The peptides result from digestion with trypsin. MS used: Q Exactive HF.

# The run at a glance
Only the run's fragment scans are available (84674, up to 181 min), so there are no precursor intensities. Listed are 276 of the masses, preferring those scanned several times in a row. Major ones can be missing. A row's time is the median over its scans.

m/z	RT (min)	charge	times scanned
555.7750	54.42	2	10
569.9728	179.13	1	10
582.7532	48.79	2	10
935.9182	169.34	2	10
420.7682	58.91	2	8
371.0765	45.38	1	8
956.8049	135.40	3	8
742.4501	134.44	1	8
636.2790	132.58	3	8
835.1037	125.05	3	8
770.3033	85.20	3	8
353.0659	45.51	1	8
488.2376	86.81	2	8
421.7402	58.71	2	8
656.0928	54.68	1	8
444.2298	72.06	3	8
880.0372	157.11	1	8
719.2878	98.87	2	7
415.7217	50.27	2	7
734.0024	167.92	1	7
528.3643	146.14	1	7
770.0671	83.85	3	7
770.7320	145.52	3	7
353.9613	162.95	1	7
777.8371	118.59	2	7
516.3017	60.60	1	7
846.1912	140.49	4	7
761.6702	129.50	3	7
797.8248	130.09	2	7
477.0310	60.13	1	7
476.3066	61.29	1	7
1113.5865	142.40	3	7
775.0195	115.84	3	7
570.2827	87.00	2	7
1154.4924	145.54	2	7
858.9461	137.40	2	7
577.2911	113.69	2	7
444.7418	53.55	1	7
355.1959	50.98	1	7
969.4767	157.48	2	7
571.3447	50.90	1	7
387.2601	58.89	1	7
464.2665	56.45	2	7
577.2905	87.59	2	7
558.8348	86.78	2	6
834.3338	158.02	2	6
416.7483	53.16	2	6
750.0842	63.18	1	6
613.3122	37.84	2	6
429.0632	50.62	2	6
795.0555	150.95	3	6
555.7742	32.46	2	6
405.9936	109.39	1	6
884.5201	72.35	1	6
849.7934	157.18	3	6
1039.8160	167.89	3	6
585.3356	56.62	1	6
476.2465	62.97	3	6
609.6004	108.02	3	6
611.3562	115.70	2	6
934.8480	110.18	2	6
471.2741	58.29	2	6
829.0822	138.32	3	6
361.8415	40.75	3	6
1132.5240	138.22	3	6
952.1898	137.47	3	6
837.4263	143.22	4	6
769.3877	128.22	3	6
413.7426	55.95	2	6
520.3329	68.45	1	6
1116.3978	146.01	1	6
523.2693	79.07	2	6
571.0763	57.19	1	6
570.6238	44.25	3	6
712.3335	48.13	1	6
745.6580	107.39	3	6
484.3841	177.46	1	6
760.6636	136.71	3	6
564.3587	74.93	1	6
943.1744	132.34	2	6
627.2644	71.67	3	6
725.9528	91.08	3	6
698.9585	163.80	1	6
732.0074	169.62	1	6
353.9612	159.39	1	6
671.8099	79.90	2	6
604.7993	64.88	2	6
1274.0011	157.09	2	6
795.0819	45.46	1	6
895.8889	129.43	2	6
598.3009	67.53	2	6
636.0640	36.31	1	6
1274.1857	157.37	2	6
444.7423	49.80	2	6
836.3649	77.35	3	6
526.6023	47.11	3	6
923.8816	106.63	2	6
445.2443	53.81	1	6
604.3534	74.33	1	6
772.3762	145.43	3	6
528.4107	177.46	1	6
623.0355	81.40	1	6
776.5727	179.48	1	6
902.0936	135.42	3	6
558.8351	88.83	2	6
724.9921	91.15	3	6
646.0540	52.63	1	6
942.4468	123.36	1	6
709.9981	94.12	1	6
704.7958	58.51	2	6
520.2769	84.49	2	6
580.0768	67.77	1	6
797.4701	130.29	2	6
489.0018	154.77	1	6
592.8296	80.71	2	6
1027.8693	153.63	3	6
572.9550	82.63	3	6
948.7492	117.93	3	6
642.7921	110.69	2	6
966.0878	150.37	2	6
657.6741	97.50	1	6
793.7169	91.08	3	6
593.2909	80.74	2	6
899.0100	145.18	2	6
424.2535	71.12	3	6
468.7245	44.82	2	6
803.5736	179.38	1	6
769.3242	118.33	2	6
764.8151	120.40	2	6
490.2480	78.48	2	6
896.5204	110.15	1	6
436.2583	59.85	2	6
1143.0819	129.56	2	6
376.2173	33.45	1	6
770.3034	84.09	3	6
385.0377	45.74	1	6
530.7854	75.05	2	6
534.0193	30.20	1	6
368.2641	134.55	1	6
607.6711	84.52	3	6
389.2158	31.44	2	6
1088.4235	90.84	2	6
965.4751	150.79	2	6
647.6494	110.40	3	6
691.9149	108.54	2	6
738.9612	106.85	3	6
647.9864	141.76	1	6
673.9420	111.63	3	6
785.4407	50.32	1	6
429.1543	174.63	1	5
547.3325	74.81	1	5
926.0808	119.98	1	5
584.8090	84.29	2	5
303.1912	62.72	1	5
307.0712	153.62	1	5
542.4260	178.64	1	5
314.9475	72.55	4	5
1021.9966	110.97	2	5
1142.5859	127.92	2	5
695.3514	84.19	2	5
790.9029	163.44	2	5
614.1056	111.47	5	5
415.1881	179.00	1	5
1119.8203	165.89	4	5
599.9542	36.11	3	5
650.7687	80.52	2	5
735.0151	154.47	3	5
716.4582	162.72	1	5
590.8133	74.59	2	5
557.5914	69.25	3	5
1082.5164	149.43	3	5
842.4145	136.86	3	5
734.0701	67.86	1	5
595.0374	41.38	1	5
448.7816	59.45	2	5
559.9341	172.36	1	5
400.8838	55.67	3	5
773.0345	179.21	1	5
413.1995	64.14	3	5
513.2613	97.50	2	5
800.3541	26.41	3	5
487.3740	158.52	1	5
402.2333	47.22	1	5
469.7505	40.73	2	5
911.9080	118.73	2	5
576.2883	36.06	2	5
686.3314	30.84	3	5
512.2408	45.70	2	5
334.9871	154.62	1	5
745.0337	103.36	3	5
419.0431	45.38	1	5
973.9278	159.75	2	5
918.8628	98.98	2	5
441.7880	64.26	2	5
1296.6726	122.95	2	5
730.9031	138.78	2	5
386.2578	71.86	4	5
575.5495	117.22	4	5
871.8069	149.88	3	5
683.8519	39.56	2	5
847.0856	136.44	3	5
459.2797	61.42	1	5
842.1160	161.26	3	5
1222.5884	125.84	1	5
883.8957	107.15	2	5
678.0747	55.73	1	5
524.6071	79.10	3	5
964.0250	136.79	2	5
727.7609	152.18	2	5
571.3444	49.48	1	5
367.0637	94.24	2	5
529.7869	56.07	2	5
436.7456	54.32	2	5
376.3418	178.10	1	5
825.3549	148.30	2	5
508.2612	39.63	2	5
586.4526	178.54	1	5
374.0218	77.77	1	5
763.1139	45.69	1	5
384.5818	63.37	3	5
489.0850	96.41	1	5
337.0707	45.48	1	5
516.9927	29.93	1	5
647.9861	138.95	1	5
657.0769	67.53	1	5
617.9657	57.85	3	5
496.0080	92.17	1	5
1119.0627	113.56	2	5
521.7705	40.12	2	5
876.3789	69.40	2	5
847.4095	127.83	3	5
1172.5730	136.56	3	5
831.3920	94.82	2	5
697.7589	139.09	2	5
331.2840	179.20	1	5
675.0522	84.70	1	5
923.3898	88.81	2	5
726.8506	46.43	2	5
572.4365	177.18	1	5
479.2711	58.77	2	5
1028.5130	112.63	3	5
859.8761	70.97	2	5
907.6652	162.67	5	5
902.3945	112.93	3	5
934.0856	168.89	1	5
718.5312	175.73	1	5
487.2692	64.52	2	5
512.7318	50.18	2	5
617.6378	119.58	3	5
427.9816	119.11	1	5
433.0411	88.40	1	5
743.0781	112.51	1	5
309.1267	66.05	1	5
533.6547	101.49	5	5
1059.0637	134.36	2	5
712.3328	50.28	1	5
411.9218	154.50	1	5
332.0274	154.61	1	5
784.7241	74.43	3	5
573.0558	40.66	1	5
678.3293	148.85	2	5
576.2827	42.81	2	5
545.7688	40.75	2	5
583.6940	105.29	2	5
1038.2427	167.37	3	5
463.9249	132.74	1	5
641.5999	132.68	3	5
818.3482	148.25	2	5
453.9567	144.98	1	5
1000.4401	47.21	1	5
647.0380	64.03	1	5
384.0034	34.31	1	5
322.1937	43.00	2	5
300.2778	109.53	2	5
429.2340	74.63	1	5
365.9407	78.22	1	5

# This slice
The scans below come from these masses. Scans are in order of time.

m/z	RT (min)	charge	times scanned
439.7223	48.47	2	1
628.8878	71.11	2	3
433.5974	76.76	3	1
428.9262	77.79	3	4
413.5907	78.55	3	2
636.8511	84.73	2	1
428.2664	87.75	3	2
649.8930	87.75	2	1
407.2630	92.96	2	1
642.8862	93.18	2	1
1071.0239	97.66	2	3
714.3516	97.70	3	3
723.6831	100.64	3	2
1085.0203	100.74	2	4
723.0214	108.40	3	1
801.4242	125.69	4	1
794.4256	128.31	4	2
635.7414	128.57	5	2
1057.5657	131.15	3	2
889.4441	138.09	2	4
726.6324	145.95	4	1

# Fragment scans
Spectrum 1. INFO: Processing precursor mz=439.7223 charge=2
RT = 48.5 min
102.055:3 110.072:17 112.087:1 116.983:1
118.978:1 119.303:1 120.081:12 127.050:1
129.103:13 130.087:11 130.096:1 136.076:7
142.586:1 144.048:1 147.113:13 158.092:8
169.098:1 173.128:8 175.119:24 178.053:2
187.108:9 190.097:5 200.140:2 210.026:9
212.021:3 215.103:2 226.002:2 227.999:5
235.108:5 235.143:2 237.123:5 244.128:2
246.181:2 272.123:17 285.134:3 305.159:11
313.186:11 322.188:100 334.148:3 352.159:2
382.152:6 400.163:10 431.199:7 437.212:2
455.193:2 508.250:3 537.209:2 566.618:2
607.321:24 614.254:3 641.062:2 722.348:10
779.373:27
Fragment matches: 112.087 = R-NH3 immonium | 120.081 = F immonium | 129.103 = a(2) | 158.092 = y(1)-NH3 | 175.119 = y(1) | 187.108 = DV-CO internal | 215.103 = DV internal | 244.128 = a(3) | 272.123 = b(3) | 305.159 = y(2)-NH3 | 322.188 = y(2) | 437.212 = y(3) | 508.250 = y(4) | 607.321 = y(5) | 722.348 = y(6) | 779.373 = y(7)
Rank 1: VGDVADFR (0.99)

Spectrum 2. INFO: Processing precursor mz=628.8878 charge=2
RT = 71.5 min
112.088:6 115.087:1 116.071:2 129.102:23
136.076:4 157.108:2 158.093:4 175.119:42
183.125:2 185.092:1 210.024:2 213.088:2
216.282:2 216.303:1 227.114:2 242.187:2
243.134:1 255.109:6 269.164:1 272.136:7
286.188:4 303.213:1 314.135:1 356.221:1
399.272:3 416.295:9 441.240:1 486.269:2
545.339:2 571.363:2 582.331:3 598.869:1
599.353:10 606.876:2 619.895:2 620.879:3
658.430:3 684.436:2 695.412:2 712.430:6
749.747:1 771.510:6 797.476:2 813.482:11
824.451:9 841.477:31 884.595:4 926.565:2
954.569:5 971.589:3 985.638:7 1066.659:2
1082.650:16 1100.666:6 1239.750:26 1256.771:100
Fragment matches: 112.088 = R-NH3 immonium | 157.108 = y(1)-H2O | 158.093 = y(1)-NH3 | 175.119 = y(1) | 242.187 = LK internal | 243.134 = LE internal | 255.109 = b(2)-NH3 | 272.136 = b(2) | 286.188 = y(2)-NH3 | 303.213 = y(2) | 356.221 = LLE internal | 399.272 = y(3)-NH3 | 416.295 = y(3) | 486.269 = b(4) | 545.339 = y(4) | 582.331 = b(5)-NH3 | 599.353 = b(5) | 658.430 = y(5) | 684.436 = a(6) | 695.412 = b(6)-NH3 | 712.430 = b(6) | 771.510 = y(6) | 813.482 = a(7) | 824.451 = b(7)-NH3 | 841.477 = b(7) | 884.595 = y(7) | 926.565 = a(8) | 954.569 = b(8) | 985.638 = y(8) | 1082.650 = b(9) | 1100.666 = y(9) | 1256.771 = prec
Rank 1: RDTLLLELKR (0.99)

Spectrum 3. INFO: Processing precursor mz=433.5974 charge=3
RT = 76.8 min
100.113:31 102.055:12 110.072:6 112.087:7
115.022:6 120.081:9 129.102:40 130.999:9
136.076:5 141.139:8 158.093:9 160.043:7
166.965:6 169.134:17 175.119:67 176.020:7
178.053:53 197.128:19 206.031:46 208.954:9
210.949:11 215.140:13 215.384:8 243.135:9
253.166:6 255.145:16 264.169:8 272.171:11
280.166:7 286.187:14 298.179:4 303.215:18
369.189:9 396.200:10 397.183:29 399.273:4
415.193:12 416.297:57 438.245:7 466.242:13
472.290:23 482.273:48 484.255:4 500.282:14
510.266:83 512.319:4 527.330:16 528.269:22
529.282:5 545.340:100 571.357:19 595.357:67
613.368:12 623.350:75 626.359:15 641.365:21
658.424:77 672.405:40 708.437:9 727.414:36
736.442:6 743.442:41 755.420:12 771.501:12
Relative to scan 2, this peptide measures about 42.01 Da heavier. Shared peaks include that scan's y(1), y(2), y(3), y(4), y(5) and y(6). Moved by the same mass: scan 2's b(5) to 641.365.
Fragment matches: 102.055 = E immonium | 112.087 = R-NH3 immonium | 158.093 = y(1)-NH3 | 175.119 = y(1) | 197.128 = TL-H2O internal | 215.140 = TL internal | 243.135 = LE internal | 264.169 = y(4)-H2O(2+) | 286.187 = y(2)-NH3 | 303.215 = y(2) | 397.183 = b(3)-H2O | 399.273 = y(3)-NH3 | 415.193 = b(3) | 416.297 = y(3) | 510.266 = b(4)-H2O | 527.330 = y(4)-H2O | 545.340 = y(4) | 613.368 = a(5) | 623.350 = b(5)-H2O | 641.365 = b(5) | 658.424 = y(5) | 736.442 = b(6)-H2O | 771.501 = y(6)
Rank 1: [Acetyl]-RDTLLLELKR (0.85)

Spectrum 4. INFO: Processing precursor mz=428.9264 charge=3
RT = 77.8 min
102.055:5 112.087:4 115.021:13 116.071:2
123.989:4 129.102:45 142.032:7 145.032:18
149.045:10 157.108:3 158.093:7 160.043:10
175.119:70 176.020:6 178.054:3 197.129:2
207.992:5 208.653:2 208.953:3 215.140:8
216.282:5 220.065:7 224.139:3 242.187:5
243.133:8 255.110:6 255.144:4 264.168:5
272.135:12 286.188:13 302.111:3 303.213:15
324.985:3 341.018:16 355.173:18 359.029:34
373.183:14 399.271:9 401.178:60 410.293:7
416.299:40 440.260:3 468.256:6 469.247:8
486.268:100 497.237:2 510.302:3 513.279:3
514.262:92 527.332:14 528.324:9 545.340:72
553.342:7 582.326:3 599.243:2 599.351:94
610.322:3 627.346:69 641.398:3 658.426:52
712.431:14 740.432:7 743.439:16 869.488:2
Fragment matches: no assignments
Rank 1: unknown

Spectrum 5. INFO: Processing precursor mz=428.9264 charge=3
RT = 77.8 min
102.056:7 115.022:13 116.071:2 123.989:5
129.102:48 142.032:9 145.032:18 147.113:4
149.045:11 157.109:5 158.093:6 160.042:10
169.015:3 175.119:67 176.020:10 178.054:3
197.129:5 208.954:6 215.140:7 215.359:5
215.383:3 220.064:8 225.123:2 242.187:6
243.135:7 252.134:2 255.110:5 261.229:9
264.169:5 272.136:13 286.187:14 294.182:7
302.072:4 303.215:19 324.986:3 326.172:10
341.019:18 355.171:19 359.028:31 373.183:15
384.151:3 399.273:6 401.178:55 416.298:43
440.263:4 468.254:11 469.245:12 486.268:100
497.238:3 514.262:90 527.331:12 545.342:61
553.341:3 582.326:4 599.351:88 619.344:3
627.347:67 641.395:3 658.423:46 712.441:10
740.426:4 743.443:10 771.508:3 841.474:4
Compared with scan 2, this peptide measures about 28.00 Da heavier. Recurring here: that scan's b(2), y(1), y(2), y(3), y(4), y(5) and y(6). Shifted by that mass: scan 2's b(4) to 514.262, b(5) to 627.347, b(6) to 740.426.
Fragment matches: 102.056 = E immonium | 157.109 = y(1)-H2O | 158.093 = y(1)-NH3 | 175.119 = y(1) | 215.140 = T[Formyl]L-CO internal | 225.123 = T[Formyl]L-H2O internal | 242.187 = LK internal | 243.135 = T[Formyl]L internal | 255.110 = b(2)-NH3 | 264.169 = y(4)-H2O(2+) | 272.136 = b(2) | 286.187 = y(2)-NH3 | 303.215 = y(2) | 373.183 = a(3) | 384.151 = b(3)-NH3 | 399.273 = y(3)-NH3 | 401.178 = b(3) | 416.298 = y(3) | 486.268 = a(4) | 497.238 = b(4)-NH3 | 514.262 = b(4) | 527.331 = y(4)-H2O | 545.342 = y(4) | 599.351 = a(5) | 627.347 = b(5) | 641.395 = y(5)-NH3 | 658.423 = y(5) | 712.441 = a(6) | 740.426 = b(6) | 771.508 = y(6)
Rank 1: RDT[Formyl]LLLELKR (0.75)

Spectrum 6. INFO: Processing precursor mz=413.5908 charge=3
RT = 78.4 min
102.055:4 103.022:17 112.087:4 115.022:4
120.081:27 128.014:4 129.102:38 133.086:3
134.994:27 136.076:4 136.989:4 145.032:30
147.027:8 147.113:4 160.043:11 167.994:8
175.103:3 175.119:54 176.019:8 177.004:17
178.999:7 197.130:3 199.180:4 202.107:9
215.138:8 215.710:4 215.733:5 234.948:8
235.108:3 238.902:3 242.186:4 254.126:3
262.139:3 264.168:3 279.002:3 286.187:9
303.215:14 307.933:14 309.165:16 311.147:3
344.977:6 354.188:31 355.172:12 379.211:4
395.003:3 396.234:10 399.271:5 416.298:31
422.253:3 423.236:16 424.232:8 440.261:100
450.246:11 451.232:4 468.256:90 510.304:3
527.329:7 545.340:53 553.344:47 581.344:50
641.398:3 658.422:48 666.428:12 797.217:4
Relative to scan 2, the neutral mass is about 18.01 Da lighter. Recurring here: that scan's y(1), y(2), y(3), y(4) and y(5). Moved by the same mass: that scan's b(2) to 254.126, b(4) to 468.256, b(5) to 581.344.
Fragment matches: 102.055 = E immonium | 112.087 = R-NH3 immonium | 175.119 = y(1) | 197.130 = TL-H2O internal | 215.138 = TL internal | 242.186 = LK internal | 254.126 = b(2) | 264.168 = y(4)-H2O(2+) | 286.187 = y(2)-NH3 | 303.215 = y(2) | 355.172 = b(3) | 399.271 = y(3)-NH3 | 416.298 = y(3) | 440.261 = a(4) | 450.246 = b(4)-H2O | 451.232 = b(4)-NH3 | 468.256 = b(4) | 527.329 = y(4)-H2O | 545.340 = y(4) | 553.344 = a(5) | 581.344 = b(5) | 641.398 = y(5)-NH3 | 658.422 = y(5)
Rank 1: RD[Dehydrated]TLLLELKR (0.80) / RDT[Dehydrated]LLLELKR (0.05)
The fragments leave the site open.

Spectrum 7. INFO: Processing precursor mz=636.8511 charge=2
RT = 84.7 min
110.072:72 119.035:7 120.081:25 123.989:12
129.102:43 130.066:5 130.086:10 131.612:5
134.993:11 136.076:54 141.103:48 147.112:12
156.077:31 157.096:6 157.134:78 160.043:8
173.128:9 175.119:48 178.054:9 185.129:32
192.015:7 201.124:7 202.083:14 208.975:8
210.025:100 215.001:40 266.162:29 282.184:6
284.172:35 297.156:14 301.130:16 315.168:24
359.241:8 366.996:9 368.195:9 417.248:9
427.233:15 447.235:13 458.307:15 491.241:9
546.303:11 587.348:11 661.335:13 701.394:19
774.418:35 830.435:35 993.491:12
Fragment matches: 110.072 = H immonium | 129.102 = y(1)-H2O | 130.086 = y(1)-NH3 | 136.076 = Y immonium | 147.112 = y(1) | 157.134 = a(2) | 185.129 = b(2) | 266.162 = y(2)-H2O | 284.172 = y(2) | 297.156 = INS-H2O internal | 315.168 = INS internal | 368.195 = b(4)-H2O | 447.235 = y(3) | 546.303 = y(4) | 661.335 = y(5) | 774.418 = y(6)
Rank 1: AINSLIDVYHK (0.99)

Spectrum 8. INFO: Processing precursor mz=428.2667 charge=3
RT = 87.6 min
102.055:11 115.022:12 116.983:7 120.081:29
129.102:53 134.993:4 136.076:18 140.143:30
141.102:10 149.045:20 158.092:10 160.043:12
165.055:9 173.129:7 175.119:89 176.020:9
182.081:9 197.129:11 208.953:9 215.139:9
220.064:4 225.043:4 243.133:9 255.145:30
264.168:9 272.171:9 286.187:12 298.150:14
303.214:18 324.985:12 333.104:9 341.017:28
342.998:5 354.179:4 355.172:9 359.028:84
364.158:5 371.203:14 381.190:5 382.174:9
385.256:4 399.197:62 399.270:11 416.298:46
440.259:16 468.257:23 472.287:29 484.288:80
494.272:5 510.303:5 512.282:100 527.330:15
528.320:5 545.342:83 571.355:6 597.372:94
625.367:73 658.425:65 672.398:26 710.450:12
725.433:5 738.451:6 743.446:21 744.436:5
Compared with scan 2, the neutral mass is about 26.02 Da heavier. Recurring here: that scan's y(1), y(2), y(3), y(4) and y(5). Moved by the same mass: scan 2's b(2) to 298.150, b(4) to 512.282, b(5) to 625.367, b(6) to 738.451.
Fragment matches: 102.055 = E immonium | 158.092 = y(1)-NH3 | 175.119 = y(1) | 197.129 = TL-H2O internal | 215.139 = TL internal | 243.133 = LE internal | 264.168 = y(4)-H2O(2+) | 286.187 = y(2)-NH3 | 298.150 = b(2) | 303.214 = y(2) | 371.203 = a(3) | 381.190 = b(3)-H2O | 382.174 = b(3)-NH3 | 399.197 = b(3) | 399.270 = y(3)-NH3 | 416.298 = y(3) | 484.288 = a(4) | 494.272 = b(4)-H2O | 512.282 = b(4) | 527.330 = y(4)-H2O | 545.342 = y(4) | 597.372 = a(5) | 625.367 = b(5) | 658.425 = y(5) | 738.451 = b(6)
Rank 1: [Delta:H(2)C(2)]-RDTLLLELKR (0.85)

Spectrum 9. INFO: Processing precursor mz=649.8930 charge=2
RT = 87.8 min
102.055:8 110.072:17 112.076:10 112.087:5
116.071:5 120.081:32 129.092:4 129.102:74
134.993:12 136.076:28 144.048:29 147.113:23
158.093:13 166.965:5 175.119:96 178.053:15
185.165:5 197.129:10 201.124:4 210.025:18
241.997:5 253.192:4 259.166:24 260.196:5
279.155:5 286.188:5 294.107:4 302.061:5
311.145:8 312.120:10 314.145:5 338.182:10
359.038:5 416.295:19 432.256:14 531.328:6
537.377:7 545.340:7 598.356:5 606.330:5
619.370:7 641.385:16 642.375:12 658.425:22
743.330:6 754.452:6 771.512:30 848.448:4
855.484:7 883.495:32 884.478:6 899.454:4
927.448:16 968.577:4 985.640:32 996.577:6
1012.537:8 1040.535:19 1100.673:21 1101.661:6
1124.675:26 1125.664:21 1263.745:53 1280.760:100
The same neutral mass as scan 3, at another charge, but 11 min later. Shared peaks include that scan's y(1), y(3), y(4), y(5) and y(6).
Fragment matches: 102.055 = E immonium | 112.087 = R-NH3 immonium | 158.093 = y(1)-NH3 | 175.119 = y(1) | 286.188 = y(2)-NH3 | 314.145 = b(2) | 416.295 = y(3) | 545.340 = y(4) | 641.385 = prec-NH3(2+) | 658.425 = y(5) | 754.452 = b(6) | 771.512 = y(6) | 883.495 = b(7) | 968.577 = a(8) | 985.640 = y(8) | 996.577 = b(8) | 1100.673 = y(9) | 1124.675 = b(9)
Rank 1: [Acetyl]-RDTLLLELKR (0.85)

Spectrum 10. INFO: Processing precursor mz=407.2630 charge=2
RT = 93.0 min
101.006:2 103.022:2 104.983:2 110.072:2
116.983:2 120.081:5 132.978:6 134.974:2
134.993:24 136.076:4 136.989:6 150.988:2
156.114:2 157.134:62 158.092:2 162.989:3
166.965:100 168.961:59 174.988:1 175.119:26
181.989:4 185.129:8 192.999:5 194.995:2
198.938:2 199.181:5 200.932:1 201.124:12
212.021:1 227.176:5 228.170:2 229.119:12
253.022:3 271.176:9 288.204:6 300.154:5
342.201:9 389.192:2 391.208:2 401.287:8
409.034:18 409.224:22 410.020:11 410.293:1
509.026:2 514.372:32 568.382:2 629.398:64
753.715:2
Fragment matches: 158.092 = y(1)-NH3 | 175.119 = y(1) | 201.124 = a(2) | 229.119 = b(2) | 271.176 = y(2)-NH3 | 288.204 = y(2) | 300.154 = b(3) | 401.287 = y(3) | 514.372 = y(4) | 568.382 = y(5)-NH3
Rank 1: DLAILIR (0.30) / AIDILLR (0.15) / ALDILIR (0.15) / ALDILLR (0.15)

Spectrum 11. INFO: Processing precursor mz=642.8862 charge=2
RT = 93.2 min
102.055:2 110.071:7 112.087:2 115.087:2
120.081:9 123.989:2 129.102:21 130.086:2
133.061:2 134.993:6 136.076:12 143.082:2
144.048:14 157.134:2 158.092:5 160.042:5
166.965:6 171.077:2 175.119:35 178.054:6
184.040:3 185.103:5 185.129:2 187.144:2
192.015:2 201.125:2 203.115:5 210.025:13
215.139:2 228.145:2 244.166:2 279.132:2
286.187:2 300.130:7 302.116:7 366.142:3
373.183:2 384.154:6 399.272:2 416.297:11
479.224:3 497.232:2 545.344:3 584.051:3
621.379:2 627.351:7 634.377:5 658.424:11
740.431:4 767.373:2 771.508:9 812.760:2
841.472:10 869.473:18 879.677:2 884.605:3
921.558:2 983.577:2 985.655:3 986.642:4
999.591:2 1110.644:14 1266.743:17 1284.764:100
Against scan 2, this peptide measures about 28.00 Da heavier. The peaks in common include that scan's y(1), y(3), y(4), y(5) and y(6). Moved by the same mass: scan 2's b(2) to 300.130, b(5) to 627.351, b(6) to 740.431, b(7) to 869.473, b(9) to 1110.644.
Fragment matches: 102.055 = E immonium | 112.087 = R-NH3 immonium | 158.092 = y(1)-NH3 | 175.119 = y(1) | 185.103 = b(1) | 286.187 = y(2)-NH3 | 300.130 = b(2) | 373.183 = a(3) | 384.154 = b(3)-NH3 | 399.272 = y(3)-NH3 | 416.297 = y(3) | 497.232 = b(4)-NH3 | 545.344 = y(4) | 627.351 = b(5) | 634.377 = prec-NH3(2+) | 658.424 = y(5) | 740.431 = b(6) | 771.508 = y(6) | 869.473 = b(7) | 1110.644 = b(9) | 1284.764 = prec
Rank 1: [Formyl]-RDTLLLELKR (0.85)

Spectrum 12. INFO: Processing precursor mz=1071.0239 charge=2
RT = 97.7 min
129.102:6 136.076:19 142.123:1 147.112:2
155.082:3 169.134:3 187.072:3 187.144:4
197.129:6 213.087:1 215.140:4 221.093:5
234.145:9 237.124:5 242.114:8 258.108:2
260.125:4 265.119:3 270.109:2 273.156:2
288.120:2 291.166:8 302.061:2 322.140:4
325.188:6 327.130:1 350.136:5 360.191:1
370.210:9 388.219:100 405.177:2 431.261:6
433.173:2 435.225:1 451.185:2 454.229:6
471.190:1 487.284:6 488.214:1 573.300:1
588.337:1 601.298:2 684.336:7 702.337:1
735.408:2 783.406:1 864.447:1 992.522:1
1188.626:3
Fragment matches: 129.102 = y(1)-H2O | 136.076 = Y immonium | 147.112 = y(1) | 155.082 = PG internal | 187.072 = GE internal | 187.144 = a(2) | 197.129 = b(2)-H2O | 215.140 = b(2) | 221.093 = YG internal | 234.145 = y(2) | 237.124 = TY-CO internal | 242.114 = PGS internal | 258.108 = QE internal | 265.119 = TY internal | 270.109 = GET-H2O internal | 273.156 = y(3)-H2O | 288.120 = GET internal | 291.166 = y(3) | 322.140 = TYG internal | 325.188 = PVQ internal | 350.136 = YGE internal | 360.191 = b(3)-H2O | 370.210 = y(4)-H2O | 388.219 = y(4) | 405.177 = QEF internal | 435.225 = b(4) | 451.185 = TYGE internal | 454.229 = PVQE internal | 487.284 = y(5) | 588.337 = y(6) | 601.298 = PVQEF internal | 735.408 = y(7) | 864.447 = y(8) | 1188.626 = y(11)
Rank 1: ITYGETGGSSPVQEFTVPGSK (0.99)

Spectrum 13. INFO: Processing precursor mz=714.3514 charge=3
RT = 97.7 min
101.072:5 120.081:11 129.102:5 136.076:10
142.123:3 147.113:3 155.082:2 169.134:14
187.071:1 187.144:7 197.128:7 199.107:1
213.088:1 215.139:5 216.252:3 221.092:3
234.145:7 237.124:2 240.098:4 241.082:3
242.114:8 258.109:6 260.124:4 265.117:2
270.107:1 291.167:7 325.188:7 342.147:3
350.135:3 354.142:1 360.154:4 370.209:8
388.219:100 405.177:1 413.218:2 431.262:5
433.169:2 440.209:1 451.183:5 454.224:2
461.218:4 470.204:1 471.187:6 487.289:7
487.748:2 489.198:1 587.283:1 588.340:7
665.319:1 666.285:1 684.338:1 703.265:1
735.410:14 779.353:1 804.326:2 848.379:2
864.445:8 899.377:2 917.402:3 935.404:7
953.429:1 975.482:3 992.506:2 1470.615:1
The same neutral mass as scan 12, in a different charge state and at about the same time. The peaks in common include that scan's y(1), y(2), y(3), y(4), y(5), y(6), y(7) and y(8).
Fragment matches: 101.072 = Q immonium | 120.081 = F immonium | 129.102 = y(1)-H2O | 136.076 = Y immonium | 147.113 = y(1) | 155.082 = PG internal | 187.071 = GE internal | 187.144 = a(2) | 197.128 = b(2)-H2O | 215.139 = b(2) | 221.092 = YG internal | 234.145 = y(2) | 237.124 = TY-CO internal | 240.098 = QE-H2O internal | 242.114 = PGS internal | 258.109 = QE internal | 265.117 = TY internal | 291.167 = y(3) | 325.188 = PVQ internal | 350.135 = YGE internal | 370.209 = y(4)-H2O | 388.219 = y(4) | 405.177 = QEF internal | 451.183 = TYGE internal | 487.289 = y(5) | 487.748 = y(9)-H2O(2+) | 588.340 = y(6) | 665.319 = b(6) | 735.410 = y(7) | 779.353 = b(8) | 848.379 = b(9)-H2O | 864.445 = y(8) | 935.404 = b(10)-H2O | 953.429 = b(10) | 975.482 = y(9)-NH3 | 992.506 = y(9)
Rank 1: ITYGETGGSSPVQEFTVPGSK (0.99)

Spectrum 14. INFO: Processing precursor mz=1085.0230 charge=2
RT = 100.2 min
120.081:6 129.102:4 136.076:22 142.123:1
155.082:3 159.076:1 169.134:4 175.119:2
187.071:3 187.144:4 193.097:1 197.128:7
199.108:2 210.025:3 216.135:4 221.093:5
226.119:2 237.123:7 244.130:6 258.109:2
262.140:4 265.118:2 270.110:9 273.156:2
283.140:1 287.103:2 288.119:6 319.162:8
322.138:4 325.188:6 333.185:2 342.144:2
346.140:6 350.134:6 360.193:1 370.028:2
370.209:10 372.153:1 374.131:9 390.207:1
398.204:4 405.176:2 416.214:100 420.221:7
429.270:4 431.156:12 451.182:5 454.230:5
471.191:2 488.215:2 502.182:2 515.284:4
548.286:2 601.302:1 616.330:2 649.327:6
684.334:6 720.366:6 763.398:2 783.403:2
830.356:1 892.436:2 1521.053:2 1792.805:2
Fragment matches: 120.081 = F immonium | 136.076 = Y immonium | 155.082 = PG internal | 159.076 = TG internal | 187.071 = GE internal | 187.144 = a(2) | 193.097 = YG-CO internal | 197.128 = b(2)-H2O | 221.093 = YG internal | 237.123 = TY-CO internal | 244.130 = y(2)-H2O | 258.109 = QE internal | 262.140 = y(2) | 265.118 = TY internal | 270.110 = GET-H2O internal | 288.119 = GET internal | 319.162 = y(3) | 322.138 = TYG internal | 325.188 = PVQ internal | 350.134 = YGE internal | 360.193 = b(3)-H2O | 398.204 = y(4)-H2O | 405.176 = QEF internal | 416.214 = y(4) | 451.182 = TYGE internal | 454.230 = PVQE internal | 515.284 = y(5) | 601.302 = PVQEF internal | 616.330 = y(6) | 763.398 = y(7) | 892.436 = y(8)
Rank 1: ITYGETGGSSPVQEFTVPGSK[Formyl] (0.30) / ITYGETGGSSPVQEFTVPGS[Formyl]K (0.10)
The fragments leave the site open.

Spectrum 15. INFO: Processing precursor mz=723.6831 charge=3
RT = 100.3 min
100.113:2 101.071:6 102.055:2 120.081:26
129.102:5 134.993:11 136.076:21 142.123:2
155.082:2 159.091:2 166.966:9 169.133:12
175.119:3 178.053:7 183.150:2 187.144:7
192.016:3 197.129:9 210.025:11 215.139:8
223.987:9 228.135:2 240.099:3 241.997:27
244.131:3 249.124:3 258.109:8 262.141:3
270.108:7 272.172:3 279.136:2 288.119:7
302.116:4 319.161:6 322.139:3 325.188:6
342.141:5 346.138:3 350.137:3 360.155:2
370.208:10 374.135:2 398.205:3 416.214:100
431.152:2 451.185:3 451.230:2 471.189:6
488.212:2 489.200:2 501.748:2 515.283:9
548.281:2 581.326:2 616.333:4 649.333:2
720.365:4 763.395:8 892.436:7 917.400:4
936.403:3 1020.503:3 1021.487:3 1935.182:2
Fragment matches: 101.071 = Q immonium | 102.055 = E immonium | 120.081 = F immonium | 129.102 = y(1)-H2O | 136.076 = Y immonium | 155.082 = PG internal | 187.144 = a(2) | 197.129 = b(2)-H2O | 215.139 = b(2) | 228.135 = VQ internal | 240.099 = QE-H2O internal | 244.131 = y(2)-H2O | 249.124 = FT internal | 258.109 = QE internal | 262.141 = y(2) | 270.108 = PGS[Formyl] internal | 288.119 = GET internal | 319.161 = y(3) | 322.139 = TYG internal | 325.188 = PVQ internal | 350.137 = YGE internal | 398.205 = y(4)-H2O | 416.214 = y(4) | 451.185 = TYGE internal | 501.748 = y(9)-H2O(2+) | 515.283 = y(5) | 616.333 = y(6) | 763.395 = y(7) | 892.436 = y(8) | 1020.503 = y(9)
Rank 1: ITYGETGGSSPVQEFTVPGS[Formyl]K (0.40)

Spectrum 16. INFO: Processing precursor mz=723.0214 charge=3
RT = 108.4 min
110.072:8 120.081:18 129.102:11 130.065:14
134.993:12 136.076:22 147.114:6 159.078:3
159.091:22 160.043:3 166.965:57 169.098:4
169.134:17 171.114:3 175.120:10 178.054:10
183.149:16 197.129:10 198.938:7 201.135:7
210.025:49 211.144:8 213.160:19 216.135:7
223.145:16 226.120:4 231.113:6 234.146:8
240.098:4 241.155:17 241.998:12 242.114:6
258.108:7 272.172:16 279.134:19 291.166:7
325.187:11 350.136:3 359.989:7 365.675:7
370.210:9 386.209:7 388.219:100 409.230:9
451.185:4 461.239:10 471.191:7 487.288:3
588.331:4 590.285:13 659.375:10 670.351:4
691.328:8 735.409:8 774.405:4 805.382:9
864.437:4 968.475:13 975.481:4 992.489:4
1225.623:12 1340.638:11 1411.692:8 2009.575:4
Compared with scan 12, the neutral mass is about 26.01 Da heavier. Recurring here: that scan's y(1), y(2), y(3), y(4), y(5), y(6), y(7) and y(8). Shifted by that mass: scan 12's b(2) to 241.155, b(4) to 461.239.
Fragment matches: 120.081 = F immonium | 129.102 = y(1)-H2O | 136.076 = Y immonium | 147.114 = y(1) | 159.078 = TG internal | 169.134 = PV-CO internal | 197.129 = PV internal | 213.160 = a(2) | 216.135 = y(2)-H2O | 223.145 = b(2)-H2O | 234.146 = y(2) | 240.098 = QE-H2O internal | 241.155 = b(2) | 242.114 = PGS internal | 258.108 = QE internal | 291.166 = y(3) | 325.187 = PVQ internal | 350.136 = YGE internal | 370.210 = y(4)-H2O | 386.209 = b(3)-H2O | 388.219 = y(4) | 451.185 = TYGE internal | 461.239 = b(4) | 487.288 = y(5) | 588.331 = y(6) | 590.285 = b(5) | 691.328 = b(6) | 735.409 = y(7) | 805.382 = b(8) | 864.437 = y(8) | 975.481 = y(9)-NH3 | 992.489 = y(9)
Rank 1: [Delta:H(2)C(2)]-ITYGETGGSSPVQEFTVPGSK (0.90)

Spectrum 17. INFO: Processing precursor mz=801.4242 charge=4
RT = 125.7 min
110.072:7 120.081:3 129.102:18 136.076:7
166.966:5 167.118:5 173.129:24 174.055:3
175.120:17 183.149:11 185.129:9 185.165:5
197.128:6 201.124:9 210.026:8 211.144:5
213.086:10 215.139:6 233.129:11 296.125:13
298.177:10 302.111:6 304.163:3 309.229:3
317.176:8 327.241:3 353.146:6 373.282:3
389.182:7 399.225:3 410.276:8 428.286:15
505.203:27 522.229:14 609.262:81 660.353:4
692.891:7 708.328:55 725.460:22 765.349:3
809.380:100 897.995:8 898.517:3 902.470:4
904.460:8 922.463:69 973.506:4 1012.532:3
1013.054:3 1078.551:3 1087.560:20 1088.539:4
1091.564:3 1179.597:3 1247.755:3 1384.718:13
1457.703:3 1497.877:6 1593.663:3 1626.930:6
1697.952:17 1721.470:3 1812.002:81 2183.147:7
Fragment matches: 110.072 = H immonium | 173.129 = VT-CO internal | 175.120 = y(1) | 197.128 = LT-H2O internal | 201.124 = VT internal | 211.144 = b(2)-NH3 | 213.086 = PD internal | 215.139 = LT internal | 296.125 = y(4)-H2O(2+) | 298.177 = VTP internal | 304.163 = y(2) | 309.229 = b(3)-H2O | 327.241 = b(3) | 399.225 = TPLS internal | 410.276 = b(4)-H2O | 428.286 = b(4) | 505.203 = y(3)-NH3 | 522.229 = y(3) | 609.262 = y(4) | 692.891 = b(13)(2+) | 708.328 = y(5) | 725.460 = b(7) | 809.380 = y(6) | 897.995 = b(17)-NH3(2+) | 904.460 = y(7)-H2O | 922.463 = y(7) | 1012.532 = b(19)(2+) | 1078.551 = y(9) | 1091.564 = b(21)(2+) | 1179.597 = y(10) | 1247.755 = b(12) | 1497.877 = b(14) | 1626.930 = b(15) | 1697.952 = b(16) | 1812.002 = b(17)
Rank 1: KVVTPLSPPTNLHLEANPDTGVLTVSW[Dioxidation]ER (0.90)

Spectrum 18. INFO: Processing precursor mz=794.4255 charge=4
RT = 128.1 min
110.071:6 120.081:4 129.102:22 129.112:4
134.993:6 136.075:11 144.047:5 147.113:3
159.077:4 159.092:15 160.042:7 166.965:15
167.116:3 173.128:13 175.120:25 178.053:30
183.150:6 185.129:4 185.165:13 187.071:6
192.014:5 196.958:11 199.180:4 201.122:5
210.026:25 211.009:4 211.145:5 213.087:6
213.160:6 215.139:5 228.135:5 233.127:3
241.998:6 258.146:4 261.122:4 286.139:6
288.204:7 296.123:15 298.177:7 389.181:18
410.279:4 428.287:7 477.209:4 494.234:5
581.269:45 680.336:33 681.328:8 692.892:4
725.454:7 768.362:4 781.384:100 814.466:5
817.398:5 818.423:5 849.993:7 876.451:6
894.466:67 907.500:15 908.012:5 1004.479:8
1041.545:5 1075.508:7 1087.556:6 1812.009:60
Fragment matches: 110.071 = H immonium | 159.077 = TG internal | 159.092 = W immonium | 173.128 = VT-CO internal | 175.120 = y(1) | 185.165 = VL-CO internal | 201.122 = VT internal | 211.145 = b(2)-NH3 | 213.087 = PD internal | 213.160 = VL internal | 215.139 = LT internal | 228.135 = NL internal | 258.146 = TGV internal | 298.177 = VTP internal | 410.279 = b(4)-H2O | 428.287 = b(4) | 477.209 = y(3)-NH3 | 494.234 = y(3) | 581.269 = y(4) | 680.336 = y(5) | 692.892 = b(13)(2+) | 725.454 = b(7) | 781.384 = y(6) | 876.451 = y(7)-H2O | 894.466 = y(7) | 1812.009 = b(17)
Rank 1: KVVTPLSPPTNLHLEANPDTGVLTVSW[Trp->Kynurenin]ER (0.40)

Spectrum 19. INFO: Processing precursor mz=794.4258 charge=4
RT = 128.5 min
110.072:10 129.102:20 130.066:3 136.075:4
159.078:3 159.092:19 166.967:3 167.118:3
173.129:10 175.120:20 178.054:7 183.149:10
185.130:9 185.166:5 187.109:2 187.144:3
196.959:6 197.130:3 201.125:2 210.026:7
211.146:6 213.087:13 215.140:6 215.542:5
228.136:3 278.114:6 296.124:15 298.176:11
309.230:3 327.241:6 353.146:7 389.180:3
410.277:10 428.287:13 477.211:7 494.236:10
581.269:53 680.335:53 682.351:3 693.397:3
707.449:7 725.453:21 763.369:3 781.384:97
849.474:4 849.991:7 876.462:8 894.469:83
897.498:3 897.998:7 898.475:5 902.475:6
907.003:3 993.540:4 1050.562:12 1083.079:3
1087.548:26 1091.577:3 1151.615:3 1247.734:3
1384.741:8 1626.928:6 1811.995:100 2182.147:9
Against scan 17, this peptide measures about 27.99 Da lighter. Recurring here: scan 17's b(3), b(4), b(7), b(12), b(15), b(17), b(21)(2+) and y(1). Shifted by that mass: scan 17's y(3) to 494.236, y(4) to 581.269, y(5) to 680.335, y(6) to 781.384, y(7) to 894.469.
Fragment matches: 110.072 = H immonium | 159.078 = TG internal | 159.092 = W immonium | 173.129 = VT-CO internal | 175.120 = y(1) | 187.109 = VS internal | 187.144 = LT-CO internal | 197.130 = LT-H2O internal | 201.125 = VT internal | 211.146 = b(2)-NH3 | 213.087 = PD internal | 215.140 = LT internal | 228.136 = NL internal | 278.114 = SW[Trp->Kynurenin] internal | 298.176 = VTP internal | 309.230 = b(3)-H2O | 327.241 = b(3) | 410.277 = b(4)-H2O | 428.287 = b(4) | 477.211 = y(3)-NH3 | 494.236 = y(3) | 581.269 = y(4) | 680.335 = y(5) | 682.351 = y(12)(2+) | 707.449 = b(7)-H2O | 725.453 = b(7) | 763.369 = y(6)-H2O | 781.384 = y(6) | 849.474 = b(16)(2+) | 876.462 = y(7)-H2O | 894.469 = y(7) | 897.498 = b(17)-H2O(2+) | 897.998 = b(17)-NH3(2+) | 993.540 = y(8) | 1050.562 = y(9) | 1083.079 = b(21)-NH3(2+) | 1091.577 = b(21)(2+) | 1151.615 = y(10) | 1247.734 = b(12) | 1626.928 = b(15) | 1811.995 = b(17) | 2182.147 = b(21)
Rank 1: KVVTPLSPPTNLHLEANPDTGVLTVSW[Trp->Kynurenin]ER (0.90)

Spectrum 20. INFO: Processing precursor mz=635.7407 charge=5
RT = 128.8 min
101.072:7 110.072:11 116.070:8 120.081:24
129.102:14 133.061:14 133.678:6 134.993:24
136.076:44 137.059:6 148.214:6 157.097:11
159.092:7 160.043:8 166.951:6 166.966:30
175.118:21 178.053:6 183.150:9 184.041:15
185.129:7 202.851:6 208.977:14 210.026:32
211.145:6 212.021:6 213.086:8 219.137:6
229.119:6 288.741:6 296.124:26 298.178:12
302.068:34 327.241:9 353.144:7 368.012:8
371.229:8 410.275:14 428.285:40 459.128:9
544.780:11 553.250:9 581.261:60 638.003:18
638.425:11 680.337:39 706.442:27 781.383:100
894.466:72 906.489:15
Fragment matches: 110.072 = H immonium | 129.102 = GV-CO internal | 157.097 = GV internal | 159.092 = W immonium | 175.118 = y(1) | 211.145 = b(2)-NH3 | 213.086 = PD internal | 298.178 = VTP internal | 327.241 = b(3) | 371.229 = TGVL internal | 410.275 = b(4)-H2O | 428.285 = b(4) | 581.261 = y(4) | 638.425 = b(6) | 680.337 = y(5) | 781.383 = y(6) | 894.466 = y(7) | 906.489 = b(17)(2+)
Rank 1: KVVTPLSPPTNLHLEANPDTGVLTVSW[Trp->Kynurenin]ER (0.40)

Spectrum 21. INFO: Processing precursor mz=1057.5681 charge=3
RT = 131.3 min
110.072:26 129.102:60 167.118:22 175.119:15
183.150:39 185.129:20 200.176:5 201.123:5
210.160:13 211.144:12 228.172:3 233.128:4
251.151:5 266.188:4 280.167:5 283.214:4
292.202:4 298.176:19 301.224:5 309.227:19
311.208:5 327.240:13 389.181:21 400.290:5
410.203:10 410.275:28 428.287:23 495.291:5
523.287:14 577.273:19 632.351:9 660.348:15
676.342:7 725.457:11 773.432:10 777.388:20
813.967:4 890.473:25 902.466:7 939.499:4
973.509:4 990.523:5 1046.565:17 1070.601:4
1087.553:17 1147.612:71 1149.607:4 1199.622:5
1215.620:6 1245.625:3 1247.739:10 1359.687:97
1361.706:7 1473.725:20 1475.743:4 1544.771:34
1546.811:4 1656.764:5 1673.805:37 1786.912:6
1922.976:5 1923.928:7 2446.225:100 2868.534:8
Against scan 19, this peptide measures about 3.99 Da lighter. Recurring here: scan 19's b(3), b(4), b(7), b(12) and y(1). Shifted by that mass: scan 19's y(4) to 577.273, y(5) to 676.342, y(6) to 777.388, y(7) to 890.473, y(9) to 1046.565.
Fragment matches: 110.072 = H immonium | 175.119 = y(1) | 200.176 = a(2) | 201.123 = VT internal | 210.160 = b(2)-H2O | 211.144 = b(2)-NH3 | 228.172 = b(2) | 251.151 = LH internal | 280.167 = VTP-H2O internal | 298.176 = VTP internal | 309.227 = b(3)-H2O | 327.240 = b(3) | 400.290 = a(4) | 410.203 = PPTN internal | 410.275 = b(4)-H2O | 428.287 = b(4) | 523.287 = PPTNL internal | 577.273 = y(4) | 660.348 = PPTNLH internal | 676.342 = y(5) | 725.457 = b(7) | 777.388 = y(6) | 813.967 = b(15)(2+) | 890.473 = y(7) | 1046.565 = y(9) | 1147.612 = y(10) | 1245.625 = y(11)-NH3 | 1247.739 = b(12) | 1359.687 = y(12) | 1473.725 = y(13) | 1544.771 = y(14) | 1673.805 = y(15) | 1786.912 = y(16) | 2446.225 = y(22)
Rank 1: KVVTPLSPPTNLHLEANPDTGVLTVSWER (0.99)

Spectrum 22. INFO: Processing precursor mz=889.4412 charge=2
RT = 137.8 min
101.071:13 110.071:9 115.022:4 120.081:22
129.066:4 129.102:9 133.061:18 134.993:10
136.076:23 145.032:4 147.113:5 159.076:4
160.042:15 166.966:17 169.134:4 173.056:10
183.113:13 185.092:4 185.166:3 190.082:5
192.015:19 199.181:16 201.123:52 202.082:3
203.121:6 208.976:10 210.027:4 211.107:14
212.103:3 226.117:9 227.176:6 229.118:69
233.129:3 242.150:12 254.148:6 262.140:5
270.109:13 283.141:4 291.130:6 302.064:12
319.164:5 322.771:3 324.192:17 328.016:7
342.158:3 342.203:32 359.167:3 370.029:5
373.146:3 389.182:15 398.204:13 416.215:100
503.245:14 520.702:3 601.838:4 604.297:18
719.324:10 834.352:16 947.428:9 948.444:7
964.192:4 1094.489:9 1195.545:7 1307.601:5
Fragment matches: 101.071 = Q immonium | 120.081 = F immonium | 129.102 = y(1)-H2O | 147.113 = y(1) | 173.056 = GD internal | 185.092 = SP internal | 199.181 = LL-CO internal | 201.123 = a(2) | 211.107 = b(2)-H2O | 227.176 = LL internal | 229.118 = b(2) | 242.150 = LQ internal | 262.140 = y(2) | 270.109 = PGD internal | 319.164 = y(3) | 324.192 = b(3)-H2O | 342.203 = b(3) | 398.204 = y(4)-H2O | 416.215 = y(4) | 503.245 = y(5) | 604.297 = y(6) | 719.324 = y(7) | 834.352 = y(8) | 947.428 = y(9) | 1094.489 = y(10) | 1195.545 = y(11)
Rank 1: EVLLQTFLDDTSPGDK (0.90)

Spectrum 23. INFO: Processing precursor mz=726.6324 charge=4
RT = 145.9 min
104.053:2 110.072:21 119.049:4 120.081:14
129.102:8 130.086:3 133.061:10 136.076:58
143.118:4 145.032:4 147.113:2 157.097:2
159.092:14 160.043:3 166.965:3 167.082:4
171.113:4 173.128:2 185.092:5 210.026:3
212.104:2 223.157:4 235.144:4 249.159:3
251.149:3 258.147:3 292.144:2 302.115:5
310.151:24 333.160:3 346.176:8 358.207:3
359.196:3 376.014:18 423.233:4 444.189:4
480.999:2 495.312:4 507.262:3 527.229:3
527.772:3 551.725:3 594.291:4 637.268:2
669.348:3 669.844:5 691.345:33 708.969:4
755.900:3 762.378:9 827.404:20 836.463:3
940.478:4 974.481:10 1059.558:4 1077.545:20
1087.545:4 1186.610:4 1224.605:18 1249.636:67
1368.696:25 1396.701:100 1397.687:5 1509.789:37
Fragment matches: 104.053 = M immonium | 110.072 = H immonium | 120.081 = F immonium | 129.102 = y(1)-H2O | 130.086 = y(1)-NH3 | 136.076 = Y immonium | 143.118 = GL-CO internal | 147.113 = y(1) | 157.097 = PS-CO internal | 167.082 = PS-H2O internal | 171.113 = GL internal | 185.092 = PS internal | 223.157 = HI-CO internal | 251.149 = HI internal | 258.147 = ISG internal | 292.144 = b(3)-H2O | 310.151 = b(3) | 346.176 = y(6)(2+) | 358.207 = y(3)-H2O | 359.196 = y(3)-NH3 | 423.233 = b(4) | 444.189 = PSMQ internal | 507.262 = y(4) | 594.291 = y(5) | 691.345 = y(6) | 762.378 = y(7) | 836.463 = b(8) | 1249.636 = b(12) | 1368.696 = a(13) | 1396.701 = b(13) | 1509.789 = b(14)
Rank 1: TAHISGLRPSNDFIVYLSGLAPSMQTK (0.90)

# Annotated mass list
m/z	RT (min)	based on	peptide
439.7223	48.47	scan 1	VGDVADFR
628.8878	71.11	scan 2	RDTLLLELKR
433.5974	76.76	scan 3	[Acetyl]-RDTLLLELKR
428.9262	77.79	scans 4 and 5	RDT[Formyl]LLLELKR (uncertain)
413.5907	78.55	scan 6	RD[Dehydrated]TLLLELKR (site uncertain)
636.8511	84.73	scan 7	AINSLIDVYHK
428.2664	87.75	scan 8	[Delta:H(2)C(2)]-RDTLLLELKR
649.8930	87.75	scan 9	[Acetyl]-RDTLLLELKR
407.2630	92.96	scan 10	DLAILIR (only a guess)
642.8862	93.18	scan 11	[Formyl]-RDTLLLELKR
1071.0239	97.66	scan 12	ITYGETGGSSPVQEFTVPGSK
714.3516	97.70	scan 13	ITYGETGGSSPVQEFTVPGSK
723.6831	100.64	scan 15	ITYGETGGSSPVQEFTVPGS[Formyl]K (only a guess)
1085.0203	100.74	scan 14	ITYGETGGSSPVQEFTVPGSK[Formyl] (only a guess)
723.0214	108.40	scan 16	[Delta:H(2)C(2)]-ITYGETGGSSPVQEFTVPGSK
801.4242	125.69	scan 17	KVVTPLSPPTNLHLEANPDTGVLTVSW[Dioxidation]ER
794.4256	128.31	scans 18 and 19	KVVTPLSPPTNLHLEANPDTGVLTVSW[Trp->Kynurenin]ER
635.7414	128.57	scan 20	KVVTPLSPPTNLHLEANPDTGVLTVSW[Trp->Kynurenin]ER (only a guess)
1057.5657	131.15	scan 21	KVVTPLSPPTNLHLEANPDTGVLTVSWER
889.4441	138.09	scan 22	EVLLQTFLDDTSPGDK
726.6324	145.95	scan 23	TAHISGLRPSNDFIVYLSGLAPSMQTK